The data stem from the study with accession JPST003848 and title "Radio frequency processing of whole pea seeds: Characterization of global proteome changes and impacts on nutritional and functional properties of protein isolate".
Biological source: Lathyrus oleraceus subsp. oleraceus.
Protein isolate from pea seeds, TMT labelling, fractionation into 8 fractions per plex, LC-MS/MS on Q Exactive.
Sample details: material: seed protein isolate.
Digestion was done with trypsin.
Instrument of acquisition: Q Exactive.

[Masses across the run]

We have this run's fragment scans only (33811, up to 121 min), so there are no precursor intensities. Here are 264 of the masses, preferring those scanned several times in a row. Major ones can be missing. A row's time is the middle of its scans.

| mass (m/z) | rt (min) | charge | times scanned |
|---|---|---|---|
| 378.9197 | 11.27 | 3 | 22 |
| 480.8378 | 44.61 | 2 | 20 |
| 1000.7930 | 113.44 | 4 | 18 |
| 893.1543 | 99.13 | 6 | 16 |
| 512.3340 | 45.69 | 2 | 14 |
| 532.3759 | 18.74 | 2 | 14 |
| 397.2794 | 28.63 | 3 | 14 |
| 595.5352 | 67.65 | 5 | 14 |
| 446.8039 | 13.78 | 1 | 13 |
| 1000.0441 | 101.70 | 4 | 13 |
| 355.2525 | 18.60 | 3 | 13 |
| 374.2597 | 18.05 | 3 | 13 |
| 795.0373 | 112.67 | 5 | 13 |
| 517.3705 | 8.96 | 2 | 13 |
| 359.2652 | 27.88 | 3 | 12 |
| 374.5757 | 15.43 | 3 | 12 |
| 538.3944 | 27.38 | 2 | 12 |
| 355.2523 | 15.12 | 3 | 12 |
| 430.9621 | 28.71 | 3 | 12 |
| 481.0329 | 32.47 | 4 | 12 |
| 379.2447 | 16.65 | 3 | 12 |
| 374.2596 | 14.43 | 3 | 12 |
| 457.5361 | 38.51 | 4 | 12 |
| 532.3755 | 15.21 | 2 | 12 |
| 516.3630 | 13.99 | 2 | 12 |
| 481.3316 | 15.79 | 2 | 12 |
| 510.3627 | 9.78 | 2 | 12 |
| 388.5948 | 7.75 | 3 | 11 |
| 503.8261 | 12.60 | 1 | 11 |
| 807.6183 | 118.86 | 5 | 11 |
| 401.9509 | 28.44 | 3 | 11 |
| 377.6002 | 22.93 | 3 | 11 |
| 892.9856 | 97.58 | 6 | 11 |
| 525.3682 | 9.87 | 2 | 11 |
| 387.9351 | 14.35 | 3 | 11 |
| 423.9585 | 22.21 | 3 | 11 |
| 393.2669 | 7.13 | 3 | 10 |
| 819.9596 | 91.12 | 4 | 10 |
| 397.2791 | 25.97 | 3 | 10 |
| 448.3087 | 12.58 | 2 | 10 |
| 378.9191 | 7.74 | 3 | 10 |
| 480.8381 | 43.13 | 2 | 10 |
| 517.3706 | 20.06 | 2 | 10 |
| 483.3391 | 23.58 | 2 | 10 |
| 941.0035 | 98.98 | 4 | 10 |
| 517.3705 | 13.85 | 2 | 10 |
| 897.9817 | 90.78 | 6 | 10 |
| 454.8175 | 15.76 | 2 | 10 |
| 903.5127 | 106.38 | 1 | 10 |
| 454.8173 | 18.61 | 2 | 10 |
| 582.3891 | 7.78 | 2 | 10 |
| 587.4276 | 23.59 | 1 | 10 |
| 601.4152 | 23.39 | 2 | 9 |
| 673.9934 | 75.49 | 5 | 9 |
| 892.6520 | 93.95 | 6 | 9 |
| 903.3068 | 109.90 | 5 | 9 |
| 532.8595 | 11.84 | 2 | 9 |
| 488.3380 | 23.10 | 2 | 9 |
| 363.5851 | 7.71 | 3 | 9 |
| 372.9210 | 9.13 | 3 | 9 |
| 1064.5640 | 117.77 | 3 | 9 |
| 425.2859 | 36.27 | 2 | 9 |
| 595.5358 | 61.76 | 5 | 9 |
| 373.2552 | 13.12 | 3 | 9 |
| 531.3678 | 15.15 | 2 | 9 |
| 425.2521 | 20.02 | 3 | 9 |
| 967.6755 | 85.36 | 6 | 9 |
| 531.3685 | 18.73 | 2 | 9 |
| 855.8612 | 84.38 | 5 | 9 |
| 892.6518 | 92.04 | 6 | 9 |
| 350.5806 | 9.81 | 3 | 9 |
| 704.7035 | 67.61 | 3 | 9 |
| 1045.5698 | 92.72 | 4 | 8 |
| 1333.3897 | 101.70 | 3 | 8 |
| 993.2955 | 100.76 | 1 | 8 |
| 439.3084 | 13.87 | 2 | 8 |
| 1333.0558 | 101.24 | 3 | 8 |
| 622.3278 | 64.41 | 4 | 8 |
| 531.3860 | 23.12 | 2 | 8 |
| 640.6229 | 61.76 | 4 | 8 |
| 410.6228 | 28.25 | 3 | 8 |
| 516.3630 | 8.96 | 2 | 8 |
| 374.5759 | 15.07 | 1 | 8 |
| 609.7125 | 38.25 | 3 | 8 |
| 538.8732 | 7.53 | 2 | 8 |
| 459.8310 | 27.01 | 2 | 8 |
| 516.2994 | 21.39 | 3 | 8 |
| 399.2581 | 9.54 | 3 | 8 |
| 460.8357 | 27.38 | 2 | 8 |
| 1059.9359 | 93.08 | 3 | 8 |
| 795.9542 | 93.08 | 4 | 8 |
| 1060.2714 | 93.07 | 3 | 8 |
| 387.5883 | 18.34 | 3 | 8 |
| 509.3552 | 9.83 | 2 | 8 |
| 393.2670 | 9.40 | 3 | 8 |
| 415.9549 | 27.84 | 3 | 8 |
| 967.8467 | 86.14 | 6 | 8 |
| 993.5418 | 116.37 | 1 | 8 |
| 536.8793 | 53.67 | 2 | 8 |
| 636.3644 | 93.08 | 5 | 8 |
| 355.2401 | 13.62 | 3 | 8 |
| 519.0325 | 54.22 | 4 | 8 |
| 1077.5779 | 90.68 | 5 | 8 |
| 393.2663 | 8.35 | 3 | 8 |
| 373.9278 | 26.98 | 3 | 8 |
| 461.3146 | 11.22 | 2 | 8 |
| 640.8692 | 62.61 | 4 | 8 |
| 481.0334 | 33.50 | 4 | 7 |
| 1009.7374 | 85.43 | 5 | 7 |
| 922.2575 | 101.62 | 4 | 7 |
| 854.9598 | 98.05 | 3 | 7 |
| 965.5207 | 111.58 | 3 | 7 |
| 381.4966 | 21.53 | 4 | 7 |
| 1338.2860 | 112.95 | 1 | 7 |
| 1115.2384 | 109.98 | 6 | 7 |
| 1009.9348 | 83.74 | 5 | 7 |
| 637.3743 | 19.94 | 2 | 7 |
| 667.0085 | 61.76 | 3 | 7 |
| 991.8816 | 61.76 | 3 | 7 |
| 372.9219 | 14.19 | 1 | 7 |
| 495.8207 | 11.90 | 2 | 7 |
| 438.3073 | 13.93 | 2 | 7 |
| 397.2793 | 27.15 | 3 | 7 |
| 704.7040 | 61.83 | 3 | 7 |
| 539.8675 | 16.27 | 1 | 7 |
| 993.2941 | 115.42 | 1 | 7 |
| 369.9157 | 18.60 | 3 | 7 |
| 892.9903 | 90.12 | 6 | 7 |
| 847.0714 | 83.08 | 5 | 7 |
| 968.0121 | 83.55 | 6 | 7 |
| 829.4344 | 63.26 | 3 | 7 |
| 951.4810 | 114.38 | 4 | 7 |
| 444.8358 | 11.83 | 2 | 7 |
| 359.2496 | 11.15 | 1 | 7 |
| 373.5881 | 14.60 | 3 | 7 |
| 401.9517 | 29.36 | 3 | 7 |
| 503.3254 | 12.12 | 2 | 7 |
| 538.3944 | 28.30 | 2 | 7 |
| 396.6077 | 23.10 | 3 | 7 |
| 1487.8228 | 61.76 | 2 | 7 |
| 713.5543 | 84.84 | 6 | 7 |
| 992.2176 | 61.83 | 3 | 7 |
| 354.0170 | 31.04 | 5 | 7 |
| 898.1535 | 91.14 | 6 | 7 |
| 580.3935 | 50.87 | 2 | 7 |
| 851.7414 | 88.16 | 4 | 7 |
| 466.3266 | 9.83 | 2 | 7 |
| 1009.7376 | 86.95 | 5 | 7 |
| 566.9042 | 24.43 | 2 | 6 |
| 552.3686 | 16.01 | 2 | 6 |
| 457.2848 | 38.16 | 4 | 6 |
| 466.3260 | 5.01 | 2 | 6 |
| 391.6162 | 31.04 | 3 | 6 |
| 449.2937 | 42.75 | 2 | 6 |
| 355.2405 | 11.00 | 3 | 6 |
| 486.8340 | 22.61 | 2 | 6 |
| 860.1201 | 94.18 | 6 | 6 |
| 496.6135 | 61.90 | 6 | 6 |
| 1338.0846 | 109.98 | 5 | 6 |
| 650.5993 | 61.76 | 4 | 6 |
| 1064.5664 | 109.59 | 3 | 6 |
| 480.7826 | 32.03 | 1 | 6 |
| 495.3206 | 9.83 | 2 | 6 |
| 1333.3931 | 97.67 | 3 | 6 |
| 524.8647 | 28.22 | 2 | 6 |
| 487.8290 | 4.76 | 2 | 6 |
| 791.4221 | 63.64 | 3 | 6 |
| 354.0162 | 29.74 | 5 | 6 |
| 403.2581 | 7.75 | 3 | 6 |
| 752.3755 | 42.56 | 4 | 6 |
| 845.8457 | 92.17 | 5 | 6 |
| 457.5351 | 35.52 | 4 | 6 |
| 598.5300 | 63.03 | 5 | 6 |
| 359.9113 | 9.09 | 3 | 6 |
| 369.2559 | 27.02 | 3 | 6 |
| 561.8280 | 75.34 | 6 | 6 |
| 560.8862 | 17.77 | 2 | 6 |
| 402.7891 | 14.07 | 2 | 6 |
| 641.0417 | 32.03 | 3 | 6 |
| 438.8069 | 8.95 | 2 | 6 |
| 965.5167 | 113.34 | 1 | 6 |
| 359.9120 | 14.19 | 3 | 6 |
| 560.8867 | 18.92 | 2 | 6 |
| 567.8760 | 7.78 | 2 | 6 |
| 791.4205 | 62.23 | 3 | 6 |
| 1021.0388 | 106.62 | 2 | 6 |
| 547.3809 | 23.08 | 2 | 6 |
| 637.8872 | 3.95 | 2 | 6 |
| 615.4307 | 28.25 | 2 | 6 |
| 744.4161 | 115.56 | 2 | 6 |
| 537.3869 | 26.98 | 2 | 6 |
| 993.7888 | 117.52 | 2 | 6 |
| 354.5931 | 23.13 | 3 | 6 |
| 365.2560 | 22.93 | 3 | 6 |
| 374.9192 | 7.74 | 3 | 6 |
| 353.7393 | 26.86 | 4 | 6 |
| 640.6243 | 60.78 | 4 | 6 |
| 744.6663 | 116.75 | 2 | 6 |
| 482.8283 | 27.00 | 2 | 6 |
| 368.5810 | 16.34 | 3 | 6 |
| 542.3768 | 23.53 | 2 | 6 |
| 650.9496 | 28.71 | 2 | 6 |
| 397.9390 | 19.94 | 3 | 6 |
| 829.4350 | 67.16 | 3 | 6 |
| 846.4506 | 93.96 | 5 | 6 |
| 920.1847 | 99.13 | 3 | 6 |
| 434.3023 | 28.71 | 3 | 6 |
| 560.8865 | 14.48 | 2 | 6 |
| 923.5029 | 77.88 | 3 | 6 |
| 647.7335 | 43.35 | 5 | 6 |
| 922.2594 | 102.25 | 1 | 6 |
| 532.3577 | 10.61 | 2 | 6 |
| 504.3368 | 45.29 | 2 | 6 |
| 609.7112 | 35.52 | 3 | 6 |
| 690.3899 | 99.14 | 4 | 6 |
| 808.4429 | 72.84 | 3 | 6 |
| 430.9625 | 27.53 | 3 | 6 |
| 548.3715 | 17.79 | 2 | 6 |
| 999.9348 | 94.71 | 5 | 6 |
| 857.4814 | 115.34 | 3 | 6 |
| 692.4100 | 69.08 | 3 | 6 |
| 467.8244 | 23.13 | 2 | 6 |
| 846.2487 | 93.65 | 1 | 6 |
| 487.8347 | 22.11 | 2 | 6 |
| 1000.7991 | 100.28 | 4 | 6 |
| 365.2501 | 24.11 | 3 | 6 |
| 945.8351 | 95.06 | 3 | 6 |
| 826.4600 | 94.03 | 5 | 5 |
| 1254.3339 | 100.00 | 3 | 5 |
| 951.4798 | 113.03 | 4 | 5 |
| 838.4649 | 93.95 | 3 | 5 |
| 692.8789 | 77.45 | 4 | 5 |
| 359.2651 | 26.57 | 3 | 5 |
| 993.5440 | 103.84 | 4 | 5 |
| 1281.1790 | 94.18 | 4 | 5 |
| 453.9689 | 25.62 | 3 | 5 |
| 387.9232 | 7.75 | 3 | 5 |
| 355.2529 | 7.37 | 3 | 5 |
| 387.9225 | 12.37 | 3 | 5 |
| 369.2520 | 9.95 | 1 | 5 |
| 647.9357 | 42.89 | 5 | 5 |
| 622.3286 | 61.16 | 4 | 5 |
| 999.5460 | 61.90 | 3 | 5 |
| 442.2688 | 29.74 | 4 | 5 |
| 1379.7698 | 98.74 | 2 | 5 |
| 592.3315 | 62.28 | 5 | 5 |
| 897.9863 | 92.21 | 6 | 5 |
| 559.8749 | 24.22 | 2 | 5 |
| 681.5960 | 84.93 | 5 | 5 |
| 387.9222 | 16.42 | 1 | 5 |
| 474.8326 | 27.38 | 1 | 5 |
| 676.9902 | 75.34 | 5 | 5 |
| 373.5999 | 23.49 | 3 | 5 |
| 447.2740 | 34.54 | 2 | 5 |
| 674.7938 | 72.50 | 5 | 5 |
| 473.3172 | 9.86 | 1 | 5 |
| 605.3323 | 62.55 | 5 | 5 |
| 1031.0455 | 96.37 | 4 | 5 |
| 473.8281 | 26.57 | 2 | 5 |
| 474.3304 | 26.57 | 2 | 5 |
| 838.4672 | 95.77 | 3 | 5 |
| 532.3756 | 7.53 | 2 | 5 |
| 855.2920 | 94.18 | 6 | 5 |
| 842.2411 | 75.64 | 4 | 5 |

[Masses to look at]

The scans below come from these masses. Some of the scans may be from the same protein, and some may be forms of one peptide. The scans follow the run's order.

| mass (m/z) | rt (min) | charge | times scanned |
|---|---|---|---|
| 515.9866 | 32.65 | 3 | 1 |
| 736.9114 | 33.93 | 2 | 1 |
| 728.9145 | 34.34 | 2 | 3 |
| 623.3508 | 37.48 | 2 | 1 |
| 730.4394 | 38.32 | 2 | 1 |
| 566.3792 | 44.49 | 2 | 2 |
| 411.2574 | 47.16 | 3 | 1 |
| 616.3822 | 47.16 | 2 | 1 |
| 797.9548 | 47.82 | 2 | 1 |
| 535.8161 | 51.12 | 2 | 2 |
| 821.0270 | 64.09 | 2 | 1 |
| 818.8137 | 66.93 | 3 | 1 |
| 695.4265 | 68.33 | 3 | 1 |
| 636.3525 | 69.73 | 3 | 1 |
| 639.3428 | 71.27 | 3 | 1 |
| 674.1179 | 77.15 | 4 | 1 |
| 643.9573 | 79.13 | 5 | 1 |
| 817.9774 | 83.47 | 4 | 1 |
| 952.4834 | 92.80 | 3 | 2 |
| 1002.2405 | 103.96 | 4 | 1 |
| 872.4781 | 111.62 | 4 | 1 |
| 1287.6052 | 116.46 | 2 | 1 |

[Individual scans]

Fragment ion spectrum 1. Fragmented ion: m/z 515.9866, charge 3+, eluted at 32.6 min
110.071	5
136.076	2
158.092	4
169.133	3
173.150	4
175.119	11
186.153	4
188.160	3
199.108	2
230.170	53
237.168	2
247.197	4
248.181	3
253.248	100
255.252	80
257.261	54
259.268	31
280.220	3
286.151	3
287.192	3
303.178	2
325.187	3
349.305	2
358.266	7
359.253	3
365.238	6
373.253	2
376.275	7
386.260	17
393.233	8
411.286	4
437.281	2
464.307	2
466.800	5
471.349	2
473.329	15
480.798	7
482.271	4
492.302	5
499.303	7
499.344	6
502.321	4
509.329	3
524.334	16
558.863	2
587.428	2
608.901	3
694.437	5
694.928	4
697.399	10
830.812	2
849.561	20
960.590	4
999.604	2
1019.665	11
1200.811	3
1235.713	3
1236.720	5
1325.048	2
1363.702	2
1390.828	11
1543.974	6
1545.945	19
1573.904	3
Ions assigned:
y1: 175.119
y2: 303.178
y4: 499.303
y6: 697.399
b1: 393.233
b2: 492.302
b3: 849.561
b5^2: 524.334
y1-NH3: 158.092
y2-NH3: 286.151
y4-NH3: 482.271
a1: 365.238
a2: 464.307
p: 1545.945
imm Y: 136.076
cleaved tag: 230.170
Proposed peptide: [TMT6plex]-YVK[TMT6plex]PTPVQR [near certain]
Source protein: RNA helicase (KIW84_052997, A0A9D4WP50)

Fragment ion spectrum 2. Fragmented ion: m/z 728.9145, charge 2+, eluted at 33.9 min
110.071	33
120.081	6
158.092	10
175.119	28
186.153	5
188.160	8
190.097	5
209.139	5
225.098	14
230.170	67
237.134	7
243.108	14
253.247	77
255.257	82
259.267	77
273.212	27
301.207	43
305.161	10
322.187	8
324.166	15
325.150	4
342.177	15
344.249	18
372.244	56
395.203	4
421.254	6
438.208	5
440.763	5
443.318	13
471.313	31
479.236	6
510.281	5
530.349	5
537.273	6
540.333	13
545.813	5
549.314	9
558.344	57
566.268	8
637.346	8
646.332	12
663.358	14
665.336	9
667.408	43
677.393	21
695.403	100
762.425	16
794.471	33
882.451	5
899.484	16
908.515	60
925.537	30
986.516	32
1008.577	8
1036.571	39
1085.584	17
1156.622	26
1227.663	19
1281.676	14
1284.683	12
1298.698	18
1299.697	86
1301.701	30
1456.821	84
Ions assigned:
y1: 175.119
y2: 322.187
y3: 421.254
y4: 549.314
y5: 663.358
y6: 762.425
y7: 899.484
y8: 986.516
y9: 1085.584
y10: 1156.622
b1: 301.207
b2: 372.244
b3: 471.313
b4: 558.344
b5: 695.403
b6: 794.471
b7: 908.515
b8: 1036.571
y1-NH3: 158.092
y2-NH3: 305.161
y5-NH3: 646.332
y7-NH3: 882.451
b4-H2O: 540.333
b5-H2O: 677.393
b8-NH3^2: 510.281
a1: 273.212
a2: 344.249
a3: 443.318
a4: 530.349
a5: 667.408
a8: 1008.577
p: 1456.821
internal HV-CO: 209.139
internal SH: 225.098
internal HV: 237.134
internal NQ: 243.108
internal VSH: 324.166
internal VNQ: 342.177
internal AVSH: 395.203
internal SHVN: 438.208
internal HVNQ: 479.236
imm H: 110.071
imm F: 120.081
cleaved tag: 230.170
Proposed peptide: [TMT6plex]-AAVSHVNQVFR [near certain]
Source protein: Cupin type-1 domain-containing protein (KIW84_063801, A0A9D4W9W0)

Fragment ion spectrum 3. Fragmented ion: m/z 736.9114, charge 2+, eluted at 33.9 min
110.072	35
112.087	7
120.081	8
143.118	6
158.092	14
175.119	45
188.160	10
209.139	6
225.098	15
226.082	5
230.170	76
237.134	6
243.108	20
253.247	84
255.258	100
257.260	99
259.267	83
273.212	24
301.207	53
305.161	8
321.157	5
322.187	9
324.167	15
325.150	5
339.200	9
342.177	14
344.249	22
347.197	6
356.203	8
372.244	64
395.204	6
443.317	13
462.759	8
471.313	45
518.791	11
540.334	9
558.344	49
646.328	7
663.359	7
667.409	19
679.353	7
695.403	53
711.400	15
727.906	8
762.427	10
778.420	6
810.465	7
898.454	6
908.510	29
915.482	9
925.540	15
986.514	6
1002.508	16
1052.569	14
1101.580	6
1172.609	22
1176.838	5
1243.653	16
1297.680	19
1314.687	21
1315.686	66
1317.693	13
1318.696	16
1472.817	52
Against scan 2, the neutral mass is about 15.99 Da heavier. Shared peaks include that scan's b1, b2, b3, b4, y1, y2, y5 and y6. Moved by the same mass: scan 2's b5 to 711.400, b6 to 810.465, b8 to 1052.569, y7 to 915.482, y8 to 1002.508.
Ions assigned:
y1: 175.119
y2: 322.187
y5: 663.359
y6: 762.427
y7: 915.482
y8: 1002.508
y9: 1101.580
y10: 1172.609
b1: 301.207
b2: 372.244
b3: 471.313
b4: 558.344
b5: 711.400
b5^2: 356.203
b6: 810.465
b7^2: 462.759
b8: 1052.569
y1-NH3: 158.092
y2-NH3: 305.161
y5-NH3: 646.328
y7-NH3: 898.454
b4-H2O: 540.334
b5-H2O^2: 347.197
a1: 273.212
a2: 344.249
a3: 443.317
p-H2O^2: 727.906
p: 1472.817
internal VNQ: 342.177
imm H: 110.072
imm R-NH3: 112.087
imm F: 120.081
cleaved tag: 230.170
Proposed peptide: [TMT6plex]-AAVSH[Oxidation]VNQVFR [very likely]
Source protein: Cupin type-1 domain-containing protein (KIW84_063801, A0A9D4W9W0)

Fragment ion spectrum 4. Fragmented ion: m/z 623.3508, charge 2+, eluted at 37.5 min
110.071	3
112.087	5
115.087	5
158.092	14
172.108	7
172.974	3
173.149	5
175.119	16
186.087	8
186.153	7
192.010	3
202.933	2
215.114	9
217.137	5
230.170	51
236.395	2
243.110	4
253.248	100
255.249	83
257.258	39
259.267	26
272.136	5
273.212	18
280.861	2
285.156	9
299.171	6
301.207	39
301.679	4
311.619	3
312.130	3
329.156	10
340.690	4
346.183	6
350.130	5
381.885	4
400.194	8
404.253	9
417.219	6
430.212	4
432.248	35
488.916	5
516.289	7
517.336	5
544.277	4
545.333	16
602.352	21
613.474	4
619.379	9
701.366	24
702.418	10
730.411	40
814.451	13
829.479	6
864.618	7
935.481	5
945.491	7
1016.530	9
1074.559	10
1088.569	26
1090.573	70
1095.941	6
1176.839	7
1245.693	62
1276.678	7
Ions assigned:
y1: 175.119
y4: 346.183
y5: 417.219
y6: 516.289
y8: 701.366
y9: 814.451
y10: 945.491
b1: 301.207
b2: 432.248
b3: 545.333
b4: 602.352
b5: 730.411
b6: 829.479
y1-NH3: 158.092
y2-NH3: 215.114
y3-NH3: 272.136
y4-NH3: 329.156
y5-NH3: 400.194
a1: 273.212
a2: 404.253
a3: 517.336
a5: 702.418
p: 1245.693
internal AGG: 186.087
internal AGGG: 243.110
internal GQV: 285.156
internal IGQ: 299.171
internal MIGQ: 430.212
imm R-NH3: 112.087
cleaved tag: 230.170
Proposed peptide: [TMT6plex]-AMIGQVAGGGR [near certain]
Source protein: 60S ribosomal protein L8-3 (KIW84_033644, A0A9D4XWB9)

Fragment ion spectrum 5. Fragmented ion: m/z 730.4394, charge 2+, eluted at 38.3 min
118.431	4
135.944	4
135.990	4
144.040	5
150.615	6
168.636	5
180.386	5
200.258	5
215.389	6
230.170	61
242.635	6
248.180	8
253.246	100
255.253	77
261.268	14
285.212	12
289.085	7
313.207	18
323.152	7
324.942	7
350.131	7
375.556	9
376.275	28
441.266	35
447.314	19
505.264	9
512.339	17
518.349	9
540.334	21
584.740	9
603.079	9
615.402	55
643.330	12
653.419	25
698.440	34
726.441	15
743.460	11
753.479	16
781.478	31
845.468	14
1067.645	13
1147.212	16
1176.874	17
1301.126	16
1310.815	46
Ions assigned:
y1: 376.275
y2: 447.314
y3: 518.349
y4: 615.402
y5: 743.460
b2: 505.264
b5: 845.468
b2-CH4SO: 441.266
b3-CH4SO: 540.334
b4-CH4SO: 653.419
b5-CH4SO: 781.478
p-CH4SO^2: 698.440
cleaved tag: 230.170
Proposed peptide: [TMT6plex]-M[Oxidation]QVLQPAAK[TMT6plex] [near certain]
Source protein: T-complex protein 1 subunit delta (KIW84_070236, A0A9D4VFP7)

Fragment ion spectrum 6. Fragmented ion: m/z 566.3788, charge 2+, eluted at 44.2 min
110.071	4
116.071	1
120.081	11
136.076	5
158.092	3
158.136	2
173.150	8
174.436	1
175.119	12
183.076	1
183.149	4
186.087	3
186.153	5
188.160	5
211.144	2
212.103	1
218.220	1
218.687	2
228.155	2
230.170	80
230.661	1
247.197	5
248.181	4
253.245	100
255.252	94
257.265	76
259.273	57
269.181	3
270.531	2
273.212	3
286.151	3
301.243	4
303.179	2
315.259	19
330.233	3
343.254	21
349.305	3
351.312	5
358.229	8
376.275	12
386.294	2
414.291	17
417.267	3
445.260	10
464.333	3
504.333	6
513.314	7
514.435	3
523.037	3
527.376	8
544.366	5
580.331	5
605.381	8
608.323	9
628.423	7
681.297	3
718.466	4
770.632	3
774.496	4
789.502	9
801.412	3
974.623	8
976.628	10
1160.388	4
Ions assigned:
y1: 376.275
y4: 605.381
y5: 718.466
y6: 789.502
b1: 343.254
b2: 414.291
b3: 527.376
a1: 315.259
a2: 386.294
cleaved tag: 230.170
Proposed peptide: [TMT6plex]-IAIGTAK[TMT6plex] [long shot]; [TMT6plex]-IALGTAK[TMT6plex] [long shot]
I/L variants: identical fragment masses.
Source protein: Receptor-like serine/threonine-protein kinase (KIW84_054379, A0A9D4WSW8), if the peptide is right

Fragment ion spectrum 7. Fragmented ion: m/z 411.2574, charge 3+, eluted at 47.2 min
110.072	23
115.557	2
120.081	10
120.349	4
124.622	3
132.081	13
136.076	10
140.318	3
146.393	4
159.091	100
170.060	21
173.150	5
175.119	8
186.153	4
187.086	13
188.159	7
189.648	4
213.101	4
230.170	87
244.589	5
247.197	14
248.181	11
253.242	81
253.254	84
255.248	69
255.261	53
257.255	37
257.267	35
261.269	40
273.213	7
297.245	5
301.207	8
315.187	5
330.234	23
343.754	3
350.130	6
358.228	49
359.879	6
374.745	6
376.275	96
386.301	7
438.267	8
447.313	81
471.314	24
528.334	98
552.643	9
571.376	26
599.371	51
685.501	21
Ions assigned:
y1: 376.275
y2: 447.313
b1: 358.228
b2: 471.314
b3: 528.334
b4: 599.371
a1: 330.234
a4: 571.376
imm W: 159.091
cleaved tag: 230.170
Proposed peptide: [TMT6plex]-QLGAWAK[TMT6plex] [near certain]
Source protein: T-complex protein 1 subunit delta (KIW84_070236, A0A9D4VFP7)

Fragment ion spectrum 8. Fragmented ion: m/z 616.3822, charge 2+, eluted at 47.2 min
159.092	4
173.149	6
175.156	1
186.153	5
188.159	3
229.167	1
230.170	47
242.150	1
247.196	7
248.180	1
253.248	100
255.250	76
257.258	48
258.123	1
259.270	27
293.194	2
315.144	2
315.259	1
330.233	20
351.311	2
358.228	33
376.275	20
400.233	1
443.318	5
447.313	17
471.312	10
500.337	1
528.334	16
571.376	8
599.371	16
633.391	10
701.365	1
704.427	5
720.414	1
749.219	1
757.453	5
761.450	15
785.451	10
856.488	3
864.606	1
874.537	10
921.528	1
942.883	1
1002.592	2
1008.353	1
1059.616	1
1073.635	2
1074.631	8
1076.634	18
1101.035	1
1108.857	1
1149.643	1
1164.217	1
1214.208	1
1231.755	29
Same neutral mass as scan 7, in a different charge state and at about the same time. Shared peaks include that scan's b1, b2, b3, b4, y1 and y2.
Ions assigned:
y1: 376.275
y2: 447.313
y3: 633.391
y4: 704.427
y5: 761.450
y6: 874.537
b1: 358.228
b2: 471.312
b3: 528.334
b4: 599.371
b5: 785.451
b6: 856.488
a1: 330.233
a2: 443.318
a3: 500.337
a4: 571.376
a5: 757.453
p: 1231.755
internal LGA: 242.150
internal GAW: 315.144
imm W: 159.092
cleaved tag: 230.170
Proposed peptide: [TMT6plex]-QLGAWAK[TMT6plex] [near certain]
Source protein: T-complex protein 1 subunit delta (KIW84_070236, A0A9D4VFP7)

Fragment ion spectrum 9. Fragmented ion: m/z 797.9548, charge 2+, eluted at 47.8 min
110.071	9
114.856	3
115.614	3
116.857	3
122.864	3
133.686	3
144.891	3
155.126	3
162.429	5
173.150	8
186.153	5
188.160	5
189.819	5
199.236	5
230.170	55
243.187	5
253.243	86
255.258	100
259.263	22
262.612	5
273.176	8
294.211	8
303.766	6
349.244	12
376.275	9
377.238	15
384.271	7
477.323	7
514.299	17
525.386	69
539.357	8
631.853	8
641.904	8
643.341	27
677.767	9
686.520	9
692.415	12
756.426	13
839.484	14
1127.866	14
Ions assigned:
y1: 376.275
y2: 477.323
y4: 692.415
y5: 839.484
b1: 377.238
b2: 514.299
b3: 643.341
b4: 756.426
a1: 349.244
imm H: 110.071
cleaved tag: 230.170
Proposed peptide: [TMT6plex]-FHELFSQTK[TMT6plex] [near certain]
Source protein: a variant or close relative of Clathrin heavy chain (KIW84_053783, A0A9D5AJ93)

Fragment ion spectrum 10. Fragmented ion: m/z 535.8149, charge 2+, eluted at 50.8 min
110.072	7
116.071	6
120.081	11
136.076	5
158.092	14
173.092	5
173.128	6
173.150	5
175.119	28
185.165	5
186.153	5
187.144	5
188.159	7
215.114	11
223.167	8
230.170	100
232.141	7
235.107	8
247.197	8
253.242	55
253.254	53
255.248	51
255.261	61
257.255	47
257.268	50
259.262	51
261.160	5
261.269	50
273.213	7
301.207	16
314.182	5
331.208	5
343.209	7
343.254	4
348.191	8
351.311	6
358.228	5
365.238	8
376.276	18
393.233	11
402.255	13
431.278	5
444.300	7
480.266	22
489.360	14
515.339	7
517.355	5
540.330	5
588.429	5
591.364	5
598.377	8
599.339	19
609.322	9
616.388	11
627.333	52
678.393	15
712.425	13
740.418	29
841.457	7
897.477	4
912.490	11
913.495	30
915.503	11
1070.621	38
Ions assigned:
y1: 175.119
y2: 232.141
y3: 331.208
y5: 591.364
y6: 678.393
b1: 393.233
b2: 480.266
b3: 627.333
b4: 740.418
y1-NH3: 158.092
y2-NH3: 215.114
y3-NH3: 314.182
b3-H2O: 609.322
a1: 365.238
a3: 599.339
a4: 712.425
p: 1070.621
internal SFL: 348.191
imm F: 120.081
imm Y: 136.076
cleaved tag: 230.170
Proposed peptide: [TMT6plex]-YSFLVGR [near certain]
Source protein: Cupin type-1 domain-containing protein (KIW84_063801, A0A9D4W9W0)

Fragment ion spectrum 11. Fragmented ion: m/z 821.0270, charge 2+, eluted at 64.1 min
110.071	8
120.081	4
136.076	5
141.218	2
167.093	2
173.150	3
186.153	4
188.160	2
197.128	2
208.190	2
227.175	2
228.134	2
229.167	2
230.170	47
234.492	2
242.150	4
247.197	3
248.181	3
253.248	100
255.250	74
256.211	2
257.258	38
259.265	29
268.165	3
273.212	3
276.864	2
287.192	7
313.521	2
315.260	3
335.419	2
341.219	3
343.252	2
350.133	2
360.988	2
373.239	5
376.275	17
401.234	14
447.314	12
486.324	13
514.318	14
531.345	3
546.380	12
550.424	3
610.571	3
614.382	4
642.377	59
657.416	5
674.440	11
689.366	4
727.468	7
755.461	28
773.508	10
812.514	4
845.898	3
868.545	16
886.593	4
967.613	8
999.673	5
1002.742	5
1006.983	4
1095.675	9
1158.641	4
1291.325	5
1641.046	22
Ions assigned:
y1: 376.275
y2: 447.314
y3: 546.380
y4: 674.440
y5: 773.508
y6: 886.593
y7: 999.673
b1: 287.192
b2: 401.234
b3: 514.318
b4: 642.377
b5: 755.461
b6: 868.545
b7: 967.613
b8: 1095.675
y4-NH3: 657.416
a2: 373.239
a3: 486.324
a4: 614.382
a5: 727.468
p-NH3^2: 812.514
p: 1641.046
internal IVQ: 341.219
cleaved tag: 230.170
Proposed peptide: [TMT6plex]-GNLQIIVQVAK[TMT6plex] [near certain]
Source protein: Clathrin heavy chain (KIW84_053783, A0A9D5AJ93)

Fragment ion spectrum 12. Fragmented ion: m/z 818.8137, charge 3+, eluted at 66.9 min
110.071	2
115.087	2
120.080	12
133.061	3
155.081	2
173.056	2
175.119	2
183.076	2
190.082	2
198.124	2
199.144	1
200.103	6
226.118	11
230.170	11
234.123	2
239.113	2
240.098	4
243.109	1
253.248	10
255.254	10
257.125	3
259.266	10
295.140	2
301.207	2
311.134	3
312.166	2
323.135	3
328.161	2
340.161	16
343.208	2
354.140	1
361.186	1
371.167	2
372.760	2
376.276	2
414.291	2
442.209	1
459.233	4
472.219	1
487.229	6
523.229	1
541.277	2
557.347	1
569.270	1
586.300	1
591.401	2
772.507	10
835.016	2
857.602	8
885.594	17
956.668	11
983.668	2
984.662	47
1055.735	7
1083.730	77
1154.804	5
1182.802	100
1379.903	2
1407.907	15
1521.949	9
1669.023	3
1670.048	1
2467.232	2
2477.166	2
Ions assigned:
y1: 133.061
y2: 190.082
b3: 772.507
b4: 885.594
b5: 984.662
b6: 1083.730
b7: 1182.802
b9: 1407.907
b10: 1521.949
b11: 1669.023
b11^2: 835.016
y2-NH3: 173.056
y3-H2O: 243.109
y4-H2O: 371.167
a4: 857.602
a5: 956.668
a6: 1055.735
a7: 1154.804
internal PQ-CO: 198.124
internal VV: 199.144
internal AQ: 200.103
internal PQ: 226.118
internal QQ: 257.125
internal AQQ: 328.161
internal PQN: 340.161
internal NFV: 361.186
internal PQNF: 487.229
internal PQNFV: 586.300
imm F: 120.080
cleaved tag: 230.170
Proposed peptide: [TMT6plex]-K[TMT6plex]GQLVVVPQNFVVAQQAGN [near certain]
Source protein: Cupin type-1 domain-containing protein (KIW84_063801, A0A9D4W9W0)

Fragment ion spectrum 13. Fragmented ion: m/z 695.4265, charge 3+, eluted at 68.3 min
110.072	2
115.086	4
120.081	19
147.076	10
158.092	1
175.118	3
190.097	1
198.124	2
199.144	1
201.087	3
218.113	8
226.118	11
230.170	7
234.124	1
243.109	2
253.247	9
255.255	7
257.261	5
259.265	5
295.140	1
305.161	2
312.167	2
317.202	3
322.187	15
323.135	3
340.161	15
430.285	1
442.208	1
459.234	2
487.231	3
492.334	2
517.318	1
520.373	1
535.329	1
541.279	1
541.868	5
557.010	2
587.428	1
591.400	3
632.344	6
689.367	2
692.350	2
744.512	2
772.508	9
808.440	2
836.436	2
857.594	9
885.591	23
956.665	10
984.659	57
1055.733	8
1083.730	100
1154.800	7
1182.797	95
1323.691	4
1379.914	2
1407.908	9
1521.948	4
Compared with scan 12, the neutral mass is about 370.16 Da lighter. The peaks in common include that scan's b3, b4, b5, b6, b7, b9 and b10.
Ions assigned:
y1: 147.076
y2: 218.113
b1: 587.428
b3: 772.508
b4: 885.591
b5: 984.659
b6: 1083.730
b7: 1182.797
b9: 1407.908
b10: 1521.948
y2-NH3: 201.087
a3: 744.512
a4: 857.594
a5: 956.665
a6: 1055.733
a7: 1154.800
a9: 1379.914
internal PQ-CO: 198.124
internal VV: 199.144
internal PQ: 226.118
internal QN: 243.109
internal PQN: 340.161
internal PQNF: 487.231
imm F: 120.081
cleaved tag: 230.170
Proposed peptide: [TMT6plex]-K[TMT6plex]GQLVVVPQNFVVAQ [near certain]
Source protein: Cupin type-1 domain-containing protein (KIW84_063801, A0A9D4W9W0)

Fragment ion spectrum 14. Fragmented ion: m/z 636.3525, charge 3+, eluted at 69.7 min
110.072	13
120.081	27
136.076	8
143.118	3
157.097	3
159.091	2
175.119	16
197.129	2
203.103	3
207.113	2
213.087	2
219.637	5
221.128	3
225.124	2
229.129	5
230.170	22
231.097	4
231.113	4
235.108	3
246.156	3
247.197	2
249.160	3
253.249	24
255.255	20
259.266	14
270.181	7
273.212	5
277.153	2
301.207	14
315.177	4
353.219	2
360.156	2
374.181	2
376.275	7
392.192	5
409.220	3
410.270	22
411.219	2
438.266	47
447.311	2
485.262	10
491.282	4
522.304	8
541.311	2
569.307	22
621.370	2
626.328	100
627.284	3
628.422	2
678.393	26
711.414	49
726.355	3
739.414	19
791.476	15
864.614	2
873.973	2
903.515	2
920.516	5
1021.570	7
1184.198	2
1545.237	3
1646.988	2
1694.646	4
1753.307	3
Ions assigned:
y1: 175.119
y2: 246.156
y3: 409.220
y4: 522.304
y5: 621.370
y6: 678.393
y7: 791.476
y8: 920.516
y9: 1021.570
b1: 301.207
b2: 438.266
b2^2: 219.637
b3: 569.307
b4: 626.328
b5: 739.414
y2-NH3: 229.129
y3-NH3: 392.192
b7-H2O^2: 485.262
a1: 273.212
a2: 410.270
a3: 541.311
a5: 711.414
internal GV: 157.097
internal TE-CO: 203.103
internal YA-CO: 207.113
internal TE-H2O: 213.087
internal TE: 231.097
internal YA: 235.108
internal LY-CO: 249.160
internal LGV: 270.181
internal LY: 277.153
imm H: 110.072
imm F: 120.081
imm Y: 136.076
cleaved tag: 230.170
Proposed peptide: [TMT6plex]-AHMGIFTELGVLYAR [near certain]
Source protein: Clathrin heavy chain (KIW84_053783, A0A9D5AJ93)

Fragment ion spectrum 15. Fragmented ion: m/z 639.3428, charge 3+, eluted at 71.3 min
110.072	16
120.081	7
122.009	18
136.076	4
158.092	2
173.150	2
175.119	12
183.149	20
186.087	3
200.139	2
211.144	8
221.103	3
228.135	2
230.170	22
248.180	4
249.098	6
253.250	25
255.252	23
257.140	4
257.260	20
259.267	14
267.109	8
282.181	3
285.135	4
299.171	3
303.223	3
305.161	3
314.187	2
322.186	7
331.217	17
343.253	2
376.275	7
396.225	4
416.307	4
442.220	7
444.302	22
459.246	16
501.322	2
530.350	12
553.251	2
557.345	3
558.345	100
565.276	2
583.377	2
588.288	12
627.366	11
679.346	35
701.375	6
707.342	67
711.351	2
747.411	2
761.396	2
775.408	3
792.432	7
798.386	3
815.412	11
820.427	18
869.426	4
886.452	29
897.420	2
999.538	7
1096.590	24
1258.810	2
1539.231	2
Ions assigned:
y1: 175.119
y2: 322.186
y3: 459.246
y4: 588.288
y5: 701.375
y6: 815.412
y7: 886.452
y8: 999.538
y9: 1096.590
b1: 331.217
b2: 444.302
b3: 558.345
b4: 707.342
b5: 820.427
y1-NH3: 158.092
y2-NH3: 305.161
y3-NH3: 442.220
y6-NH3: 798.386
y7-NH3: 869.426
a1: 303.223
a2: 416.307
a3: 530.350
a4: 679.346
a5: 792.432
internal LP-CO: 183.149
internal AN: 186.087
internal LN-CO: 200.139
internal LP: 211.144
internal LN: 228.135
internal EH-H2O: 249.098
internal HF-CO: 257.140
internal EH: 267.109
internal PIA: 282.181
internal HF: 285.135
internal IAN: 299.171
internal PIAN: 396.225
imm H: 110.072
imm F: 120.081
cleaved tag: 230.170
Proposed peptide: [+229.1629]-TLNC[+45.9877]LPIANIEHFR [very likely]
Source protein: T-complex protein 1 subunit delta (KIW84_070236, A0A9D4VFP7)

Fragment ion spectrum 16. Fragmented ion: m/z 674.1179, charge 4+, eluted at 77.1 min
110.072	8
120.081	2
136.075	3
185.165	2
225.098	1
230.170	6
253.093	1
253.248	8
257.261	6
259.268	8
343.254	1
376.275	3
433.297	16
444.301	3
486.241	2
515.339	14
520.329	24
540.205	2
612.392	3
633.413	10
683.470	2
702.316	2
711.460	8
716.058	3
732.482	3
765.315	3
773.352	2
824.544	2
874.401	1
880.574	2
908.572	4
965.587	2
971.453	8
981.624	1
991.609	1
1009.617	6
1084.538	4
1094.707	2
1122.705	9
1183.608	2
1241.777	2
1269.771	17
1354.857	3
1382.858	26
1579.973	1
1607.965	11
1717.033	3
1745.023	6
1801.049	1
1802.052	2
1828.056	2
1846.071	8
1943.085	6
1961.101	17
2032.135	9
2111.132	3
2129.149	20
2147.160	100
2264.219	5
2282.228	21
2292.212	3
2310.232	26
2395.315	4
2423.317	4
Ions assigned:
y4: 486.241
y6: 702.316
y7: 773.352
y8: 874.401
y9: 971.453
y10: 1084.538
y11: 1183.608
b1: 343.254
b2: 444.301
b3: 515.339
b4: 612.392
b5: 711.460
b6: 824.544
b15-H2O: 1802.052
a5: 683.470
imm H: 110.072
imm F: 120.081
cleaved tag: 230.170
Proposed peptide: [TMT6plex]-LTAPVLSSFIDHVLPTASESHSR [very likely]
Source protein: PCI domain-containing protein (KIW84_060041, A0A9D4W097)

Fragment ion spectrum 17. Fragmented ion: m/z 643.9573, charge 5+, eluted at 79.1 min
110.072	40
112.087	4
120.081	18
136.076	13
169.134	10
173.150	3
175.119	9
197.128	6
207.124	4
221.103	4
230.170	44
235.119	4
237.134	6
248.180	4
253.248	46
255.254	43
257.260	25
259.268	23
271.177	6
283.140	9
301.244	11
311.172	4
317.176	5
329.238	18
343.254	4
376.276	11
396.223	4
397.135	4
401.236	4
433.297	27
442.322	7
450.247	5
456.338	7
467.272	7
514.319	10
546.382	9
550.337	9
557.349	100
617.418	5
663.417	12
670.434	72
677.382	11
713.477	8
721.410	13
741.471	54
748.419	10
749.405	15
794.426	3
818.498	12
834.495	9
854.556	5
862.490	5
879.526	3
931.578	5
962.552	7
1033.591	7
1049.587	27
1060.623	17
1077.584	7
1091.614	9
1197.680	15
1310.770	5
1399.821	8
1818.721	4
Ions assigned:
y1: 376.276
y2: 433.297
y3: 546.382
y4: 617.418
b1: 343.254
b2: 456.338
b5: 818.498
b6: 931.578
b7: 1060.623
b8: 1197.680
b9: 1310.770
imm H: 110.072
imm F: 120.081
cleaved tag: 230.170
Proposed peptide: [TMT6plex]-LLSQFLEHLVSEGSQDVHVHNALGK[TMT6plex] [very likely]
Source protein: Clathrin heavy chain (KIW84_053783, A0A9D5AJ93)

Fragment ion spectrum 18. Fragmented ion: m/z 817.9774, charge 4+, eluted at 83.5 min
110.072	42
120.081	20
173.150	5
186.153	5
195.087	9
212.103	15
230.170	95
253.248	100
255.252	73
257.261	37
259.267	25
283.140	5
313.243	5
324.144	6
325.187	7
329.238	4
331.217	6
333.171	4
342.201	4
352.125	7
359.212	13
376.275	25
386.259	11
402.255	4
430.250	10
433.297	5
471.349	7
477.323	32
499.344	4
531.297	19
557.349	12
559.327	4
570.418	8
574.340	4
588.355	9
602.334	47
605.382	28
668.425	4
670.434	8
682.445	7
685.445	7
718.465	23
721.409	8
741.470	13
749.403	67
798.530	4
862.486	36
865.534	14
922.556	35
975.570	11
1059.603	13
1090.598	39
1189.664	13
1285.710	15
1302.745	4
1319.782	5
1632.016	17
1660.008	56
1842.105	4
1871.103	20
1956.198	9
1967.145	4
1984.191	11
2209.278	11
Ions assigned:
y1: 376.275
y2: 477.323
y3: 605.382
y4: 718.465
y5: 865.534
y6: 922.556
y9: 1285.710
y13: 1967.145
b1: 359.212
b2: 430.250
b3: 531.297
b4: 602.334
b5: 749.403
b6: 862.486
b7: 975.570
b8: 1090.598
b9: 1189.664
b10: 1302.745
b11: 1660.008
b13: 1871.103
b14: 1984.191
y3-NH3: 588.355
a1: 331.217
a2: 402.255
a4: 574.340
a5: 721.409
a11: 1632.016
a14: 1956.198
internal HG: 195.087
internal PN: 212.103
internal PNL: 325.187
internal LLD: 342.201
internal LK[TMT6plex]: 471.349
internal VLK[TMT6plex]: 570.418
internal LK[TMT6plex]PN: 682.445
internal DVLK[TMT6plex]: 685.445
imm H: 110.072
imm F: 120.081
cleaved tag: 230.170
Proposed peptide: [TMT6plex]-EATAFLLDVLK[TMT6plex]PNLPEHGFLQTK[TMT6plex] [near certain]
Source protein: Clathrin heavy chain (KIW84_053783, A0A9D5AJ93)

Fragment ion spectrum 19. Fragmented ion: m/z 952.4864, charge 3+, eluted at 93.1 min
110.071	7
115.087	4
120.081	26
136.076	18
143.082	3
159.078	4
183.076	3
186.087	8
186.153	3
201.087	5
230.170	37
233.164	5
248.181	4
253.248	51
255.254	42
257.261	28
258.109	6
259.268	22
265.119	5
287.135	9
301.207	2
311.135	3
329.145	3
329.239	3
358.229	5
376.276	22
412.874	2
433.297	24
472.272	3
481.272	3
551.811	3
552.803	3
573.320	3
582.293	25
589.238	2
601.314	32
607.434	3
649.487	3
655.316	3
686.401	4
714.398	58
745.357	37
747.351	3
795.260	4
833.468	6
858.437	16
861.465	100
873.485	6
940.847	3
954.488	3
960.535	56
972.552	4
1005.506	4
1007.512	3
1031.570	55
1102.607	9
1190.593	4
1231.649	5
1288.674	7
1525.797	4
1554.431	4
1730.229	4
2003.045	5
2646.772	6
Ions assigned:
y1: 376.276
y2: 433.297
y3: 582.293
y4: 745.357
y5: 858.437
y6: 1005.506
y8: 1190.593
b1: 358.229
b2: 472.272
b3: 601.314
b4: 714.398
b5: 861.465
b6: 960.535
b7: 1031.570
b8: 1102.607
b9: 1231.649
b10: 1288.674
a3: 573.320
a4: 686.401
a5: 833.468
internal AA-CO: 115.087
internal AA: 143.082
internal TG: 159.078
internal AE-H2O: 183.076
internal GQ: 186.087
internal AE: 201.087
internal AEG: 258.109
internal YT: 265.119
internal TGQ: 287.135
internal AAEG: 329.145
imm F: 120.081
imm Y: 136.076
cleaved tag: 230.170
Proposed peptide: [+229.1629]-QNELFVAAEGLYTGQFIYC[+45.9877]GK[+229.1629] [very likely]
Source protein: 60S ribosomal protein L8-3 (KIW84_033644, A0A9D4XWB9)

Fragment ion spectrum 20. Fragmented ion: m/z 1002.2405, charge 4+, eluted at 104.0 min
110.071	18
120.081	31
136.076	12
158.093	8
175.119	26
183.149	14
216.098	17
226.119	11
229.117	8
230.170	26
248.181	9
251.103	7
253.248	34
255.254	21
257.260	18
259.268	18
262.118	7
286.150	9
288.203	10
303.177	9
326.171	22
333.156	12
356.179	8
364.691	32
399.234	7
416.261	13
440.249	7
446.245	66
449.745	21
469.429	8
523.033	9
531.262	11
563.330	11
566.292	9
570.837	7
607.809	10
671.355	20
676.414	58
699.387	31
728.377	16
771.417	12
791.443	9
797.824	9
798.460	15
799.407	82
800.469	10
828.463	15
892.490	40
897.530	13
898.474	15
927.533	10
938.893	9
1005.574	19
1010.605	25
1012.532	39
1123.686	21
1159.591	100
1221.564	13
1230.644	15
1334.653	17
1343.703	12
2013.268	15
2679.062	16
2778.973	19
Ions assigned:
y1: 175.119
y2: 303.177
y3: 416.261
y4: 563.330
y5: 676.414
y6: 791.443
y7: 892.490
y8: 1005.574
b2: 446.245
b4: 671.355
b5: 728.377
b6: 799.407
b7: 898.474
b8: 1012.532
b9: 1159.591
b10: 1230.644
b11: 1343.703
y1-NH3: 158.093
y2-NH3: 286.150
y3-NH3: 399.234
a6: 771.417
internal SQ: 216.098
internal PQ: 226.119
internal ID: 229.117
internal NF: 262.118
internal PID: 326.171
internal NFA: 333.156
imm F: 120.081
imm Y: 136.076
cleaved tag: 230.170
Proposed peptide: [TMT6plex]-TDPQGAVNFALMM[Oxidation]SQMEGGSPIDYNTITDLFLQR [long shot]; [TMT6plex]-TDPQGAVNFALMMSQM[Oxidation]EGGSPIDYNTITDLFLQR [long shot]; [TMT6plex]-TDPQGAVNFALM[Oxidation]MSQMEGGSPIDYNTITDLFLQR [long shot]
The doubt is over which residue is modified.
Source protein: Clathrin heavy chain (KIW84_053783, A0A9D5AJ93)

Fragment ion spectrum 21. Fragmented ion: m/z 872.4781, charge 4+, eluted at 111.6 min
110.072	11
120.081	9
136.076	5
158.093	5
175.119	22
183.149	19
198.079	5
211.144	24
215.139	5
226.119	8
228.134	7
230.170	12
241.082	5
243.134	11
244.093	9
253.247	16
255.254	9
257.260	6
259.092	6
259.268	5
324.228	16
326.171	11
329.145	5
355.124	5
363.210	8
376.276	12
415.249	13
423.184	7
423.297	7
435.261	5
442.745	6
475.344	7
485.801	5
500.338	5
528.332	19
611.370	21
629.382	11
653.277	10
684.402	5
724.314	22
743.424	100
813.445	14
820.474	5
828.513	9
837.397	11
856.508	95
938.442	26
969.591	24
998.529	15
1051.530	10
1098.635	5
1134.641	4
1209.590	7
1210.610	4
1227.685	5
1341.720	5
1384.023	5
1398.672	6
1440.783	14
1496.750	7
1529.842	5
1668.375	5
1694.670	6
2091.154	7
Ions assigned:
y1: 175.119
y3: 423.184
y5: 653.277
y6: 724.314
y7: 837.397
y8: 938.442
y9: 1051.530
y11: 1209.590
y14: 1496.750
b2: 415.249
b3: 528.332
b4: 629.382
b5: 743.424
b6: 856.508
b7: 969.591
b8: 1098.635
b9: 1227.685
b10: 1341.720
b11: 1440.783
y1-NH3: 158.093
b4-H2O: 611.370
a3: 500.338
a6: 828.513
internal PL-CO: 183.149
internal PL: 211.144
internal IT: 215.139
internal QP: 226.119
internal NI: 228.134
internal EE-H2O: 241.082
internal LE: 243.134
internal EN: 244.093
internal EE: 259.092
internal PLL: 324.228
internal PLLV: 423.297
cleaved tag: 230.170
Proposed peptide: [+229.1629]-GQITNILEENVVQPLLVSTSAITLATEC[+45.9877]VR [very likely]
Source protein: T-complex protein 1 subunit delta (KIW84_070236, A0A9D4VFP7)

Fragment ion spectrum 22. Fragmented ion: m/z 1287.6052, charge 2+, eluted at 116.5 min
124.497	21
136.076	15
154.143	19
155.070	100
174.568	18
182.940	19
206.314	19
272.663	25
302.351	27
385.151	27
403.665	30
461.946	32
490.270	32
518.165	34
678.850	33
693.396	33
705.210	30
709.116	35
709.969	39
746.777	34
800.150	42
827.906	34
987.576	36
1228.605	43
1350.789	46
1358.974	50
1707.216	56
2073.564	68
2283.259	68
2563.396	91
Ions assigned: -
Proposed peptide: no confident match

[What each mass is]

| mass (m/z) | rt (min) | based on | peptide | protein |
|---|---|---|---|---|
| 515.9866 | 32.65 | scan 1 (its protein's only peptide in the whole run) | [TMT6plex]-YVK[TMT6plex]PTPVQR | RNA helicase (A0A9D4WP50) (rests on one peptide) |
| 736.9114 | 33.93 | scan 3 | [TMT6plex]-AAVSH[Oxidation]VNQVFR | Cupin type-1 domain-containing protein (A0A9D4W9W0) |
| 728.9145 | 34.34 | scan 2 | [TMT6plex]-AAVSHVNQVFR | Cupin type-1 domain-containing protein (A0A9D4W9W0) |
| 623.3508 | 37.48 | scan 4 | [TMT6plex]-AMIGQVAGGGR | 60S ribosomal protein L8-3 (A0A9D4XWB9) |
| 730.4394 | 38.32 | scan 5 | [TMT6plex]-M[Oxidation]QVLQPAAK[TMT6plex] | T-complex protein 1 subunit delta (A0A9D4VFP7) |
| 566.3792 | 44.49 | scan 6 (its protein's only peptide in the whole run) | [TMT6plex]-IAIGTAK[TMT6plex] (only a guess) | Receptor-like serine/threonine-protein kinase (A0A9D4WSW8), if the peptide is right (rests on one peptide) |
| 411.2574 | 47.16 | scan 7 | [TMT6plex]-QLGAWAK[TMT6plex] | T-complex protein 1 subunit delta (A0A9D4VFP7) |
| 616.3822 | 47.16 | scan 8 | [TMT6plex]-QLGAWAK[TMT6plex] | T-complex protein 1 subunit delta (A0A9D4VFP7) |
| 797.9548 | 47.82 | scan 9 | [TMT6plex]-FHELFSQTK[TMT6plex] | a variant or close relative of Clathrin heavy chain (A0A9D5AJ93) |
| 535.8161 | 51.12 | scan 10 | [TMT6plex]-YSFLVGR | Cupin type-1 domain-containing protein (A0A9D4W9W0) |
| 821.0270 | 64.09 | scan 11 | [TMT6plex]-GNLQIIVQVAK[TMT6plex] | Clathrin heavy chain (A0A9D5AJ93) |
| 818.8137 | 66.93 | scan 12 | [TMT6plex]-K[TMT6plex]GQLVVVPQNFVVAQQAGN | Cupin type-1 domain-containing protein (A0A9D4W9W0) |
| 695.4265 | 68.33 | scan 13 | [TMT6plex]-K[TMT6plex]GQLVVVPQNFVVAQ | Cupin type-1 domain-containing protein (A0A9D4W9W0) |
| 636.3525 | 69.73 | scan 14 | [TMT6plex]-AHMGIFTELGVLYAR | Clathrin heavy chain (A0A9D5AJ93) |
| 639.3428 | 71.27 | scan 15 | [+229.1629]-TLNC[+45.9877]LPIANIEHFR | T-complex protein 1 subunit delta (A0A9D4VFP7) |
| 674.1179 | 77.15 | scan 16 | [TMT6plex]-LTAPVLSSFIDHVLPTASESHSR | PCI domain-containing protein (A0A9D4W097) |
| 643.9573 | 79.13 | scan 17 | [TMT6plex]-LLSQFLEHLVSEGSQDVHVHNALGK[TMT6plex] | Clathrin heavy chain (A0A9D5AJ93) |
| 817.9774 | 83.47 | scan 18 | [TMT6plex]-EATAFLLDVLK[TMT6plex]PNLPEHGFLQTK[TMT6plex] | Clathrin heavy chain (A0A9D5AJ93) |
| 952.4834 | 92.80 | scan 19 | [+229.1629]-QNELFVAAEGLYTGQFIYC[+45.9877]GK[+229.1629] | 60S ribosomal protein L8-3 (A0A9D4XWB9) |
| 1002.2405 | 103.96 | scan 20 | [TMT6plex]-TDPQGAVNFALMM[Oxidation]SQMEGGSPIDYNTITDLFLQR (site uncertain) | Clathrin heavy chain (A0A9D5AJ93) |
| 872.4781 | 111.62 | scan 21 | [+229.1629]-GQITNILEENVVQPLLVSTSAITLATEC[+45.9877]VR | T-complex protein 1 subunit delta (A0A9D4VFP7) |
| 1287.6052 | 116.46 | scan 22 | no label | - |

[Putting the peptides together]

- Scans 2, 3, 10, 12 and 13: 4 peptides of Cupin type-1 domain-containing protein (KIW84_063801, A0A9D4W9W0). These scans cover residues 207-213, 487-505 and 520-530 of its 566 residues.
- Scans 4 and 19: 2 peptides of 60S ribosomal protein L8-3 (KIW84_033644, A0A9D4XWB9). These scans cover residues 72-92 and 164-174 of its 259 residues.
- Scans 5, 7, 8, 15 and 21: 4 peptides of T-complex protein 1 subunit delta (KIW84_070236, A0A9D4VFP7). These scans cover residues 71-79, 331-344, 426-432 and 489-518 of its 530 residues.
- Scans 9, 11, 14, 17, 18 and 20: 6 peptides of Clathrin heavy chain (KIW84_053783, A0A9D5AJ93) or of its close relatives.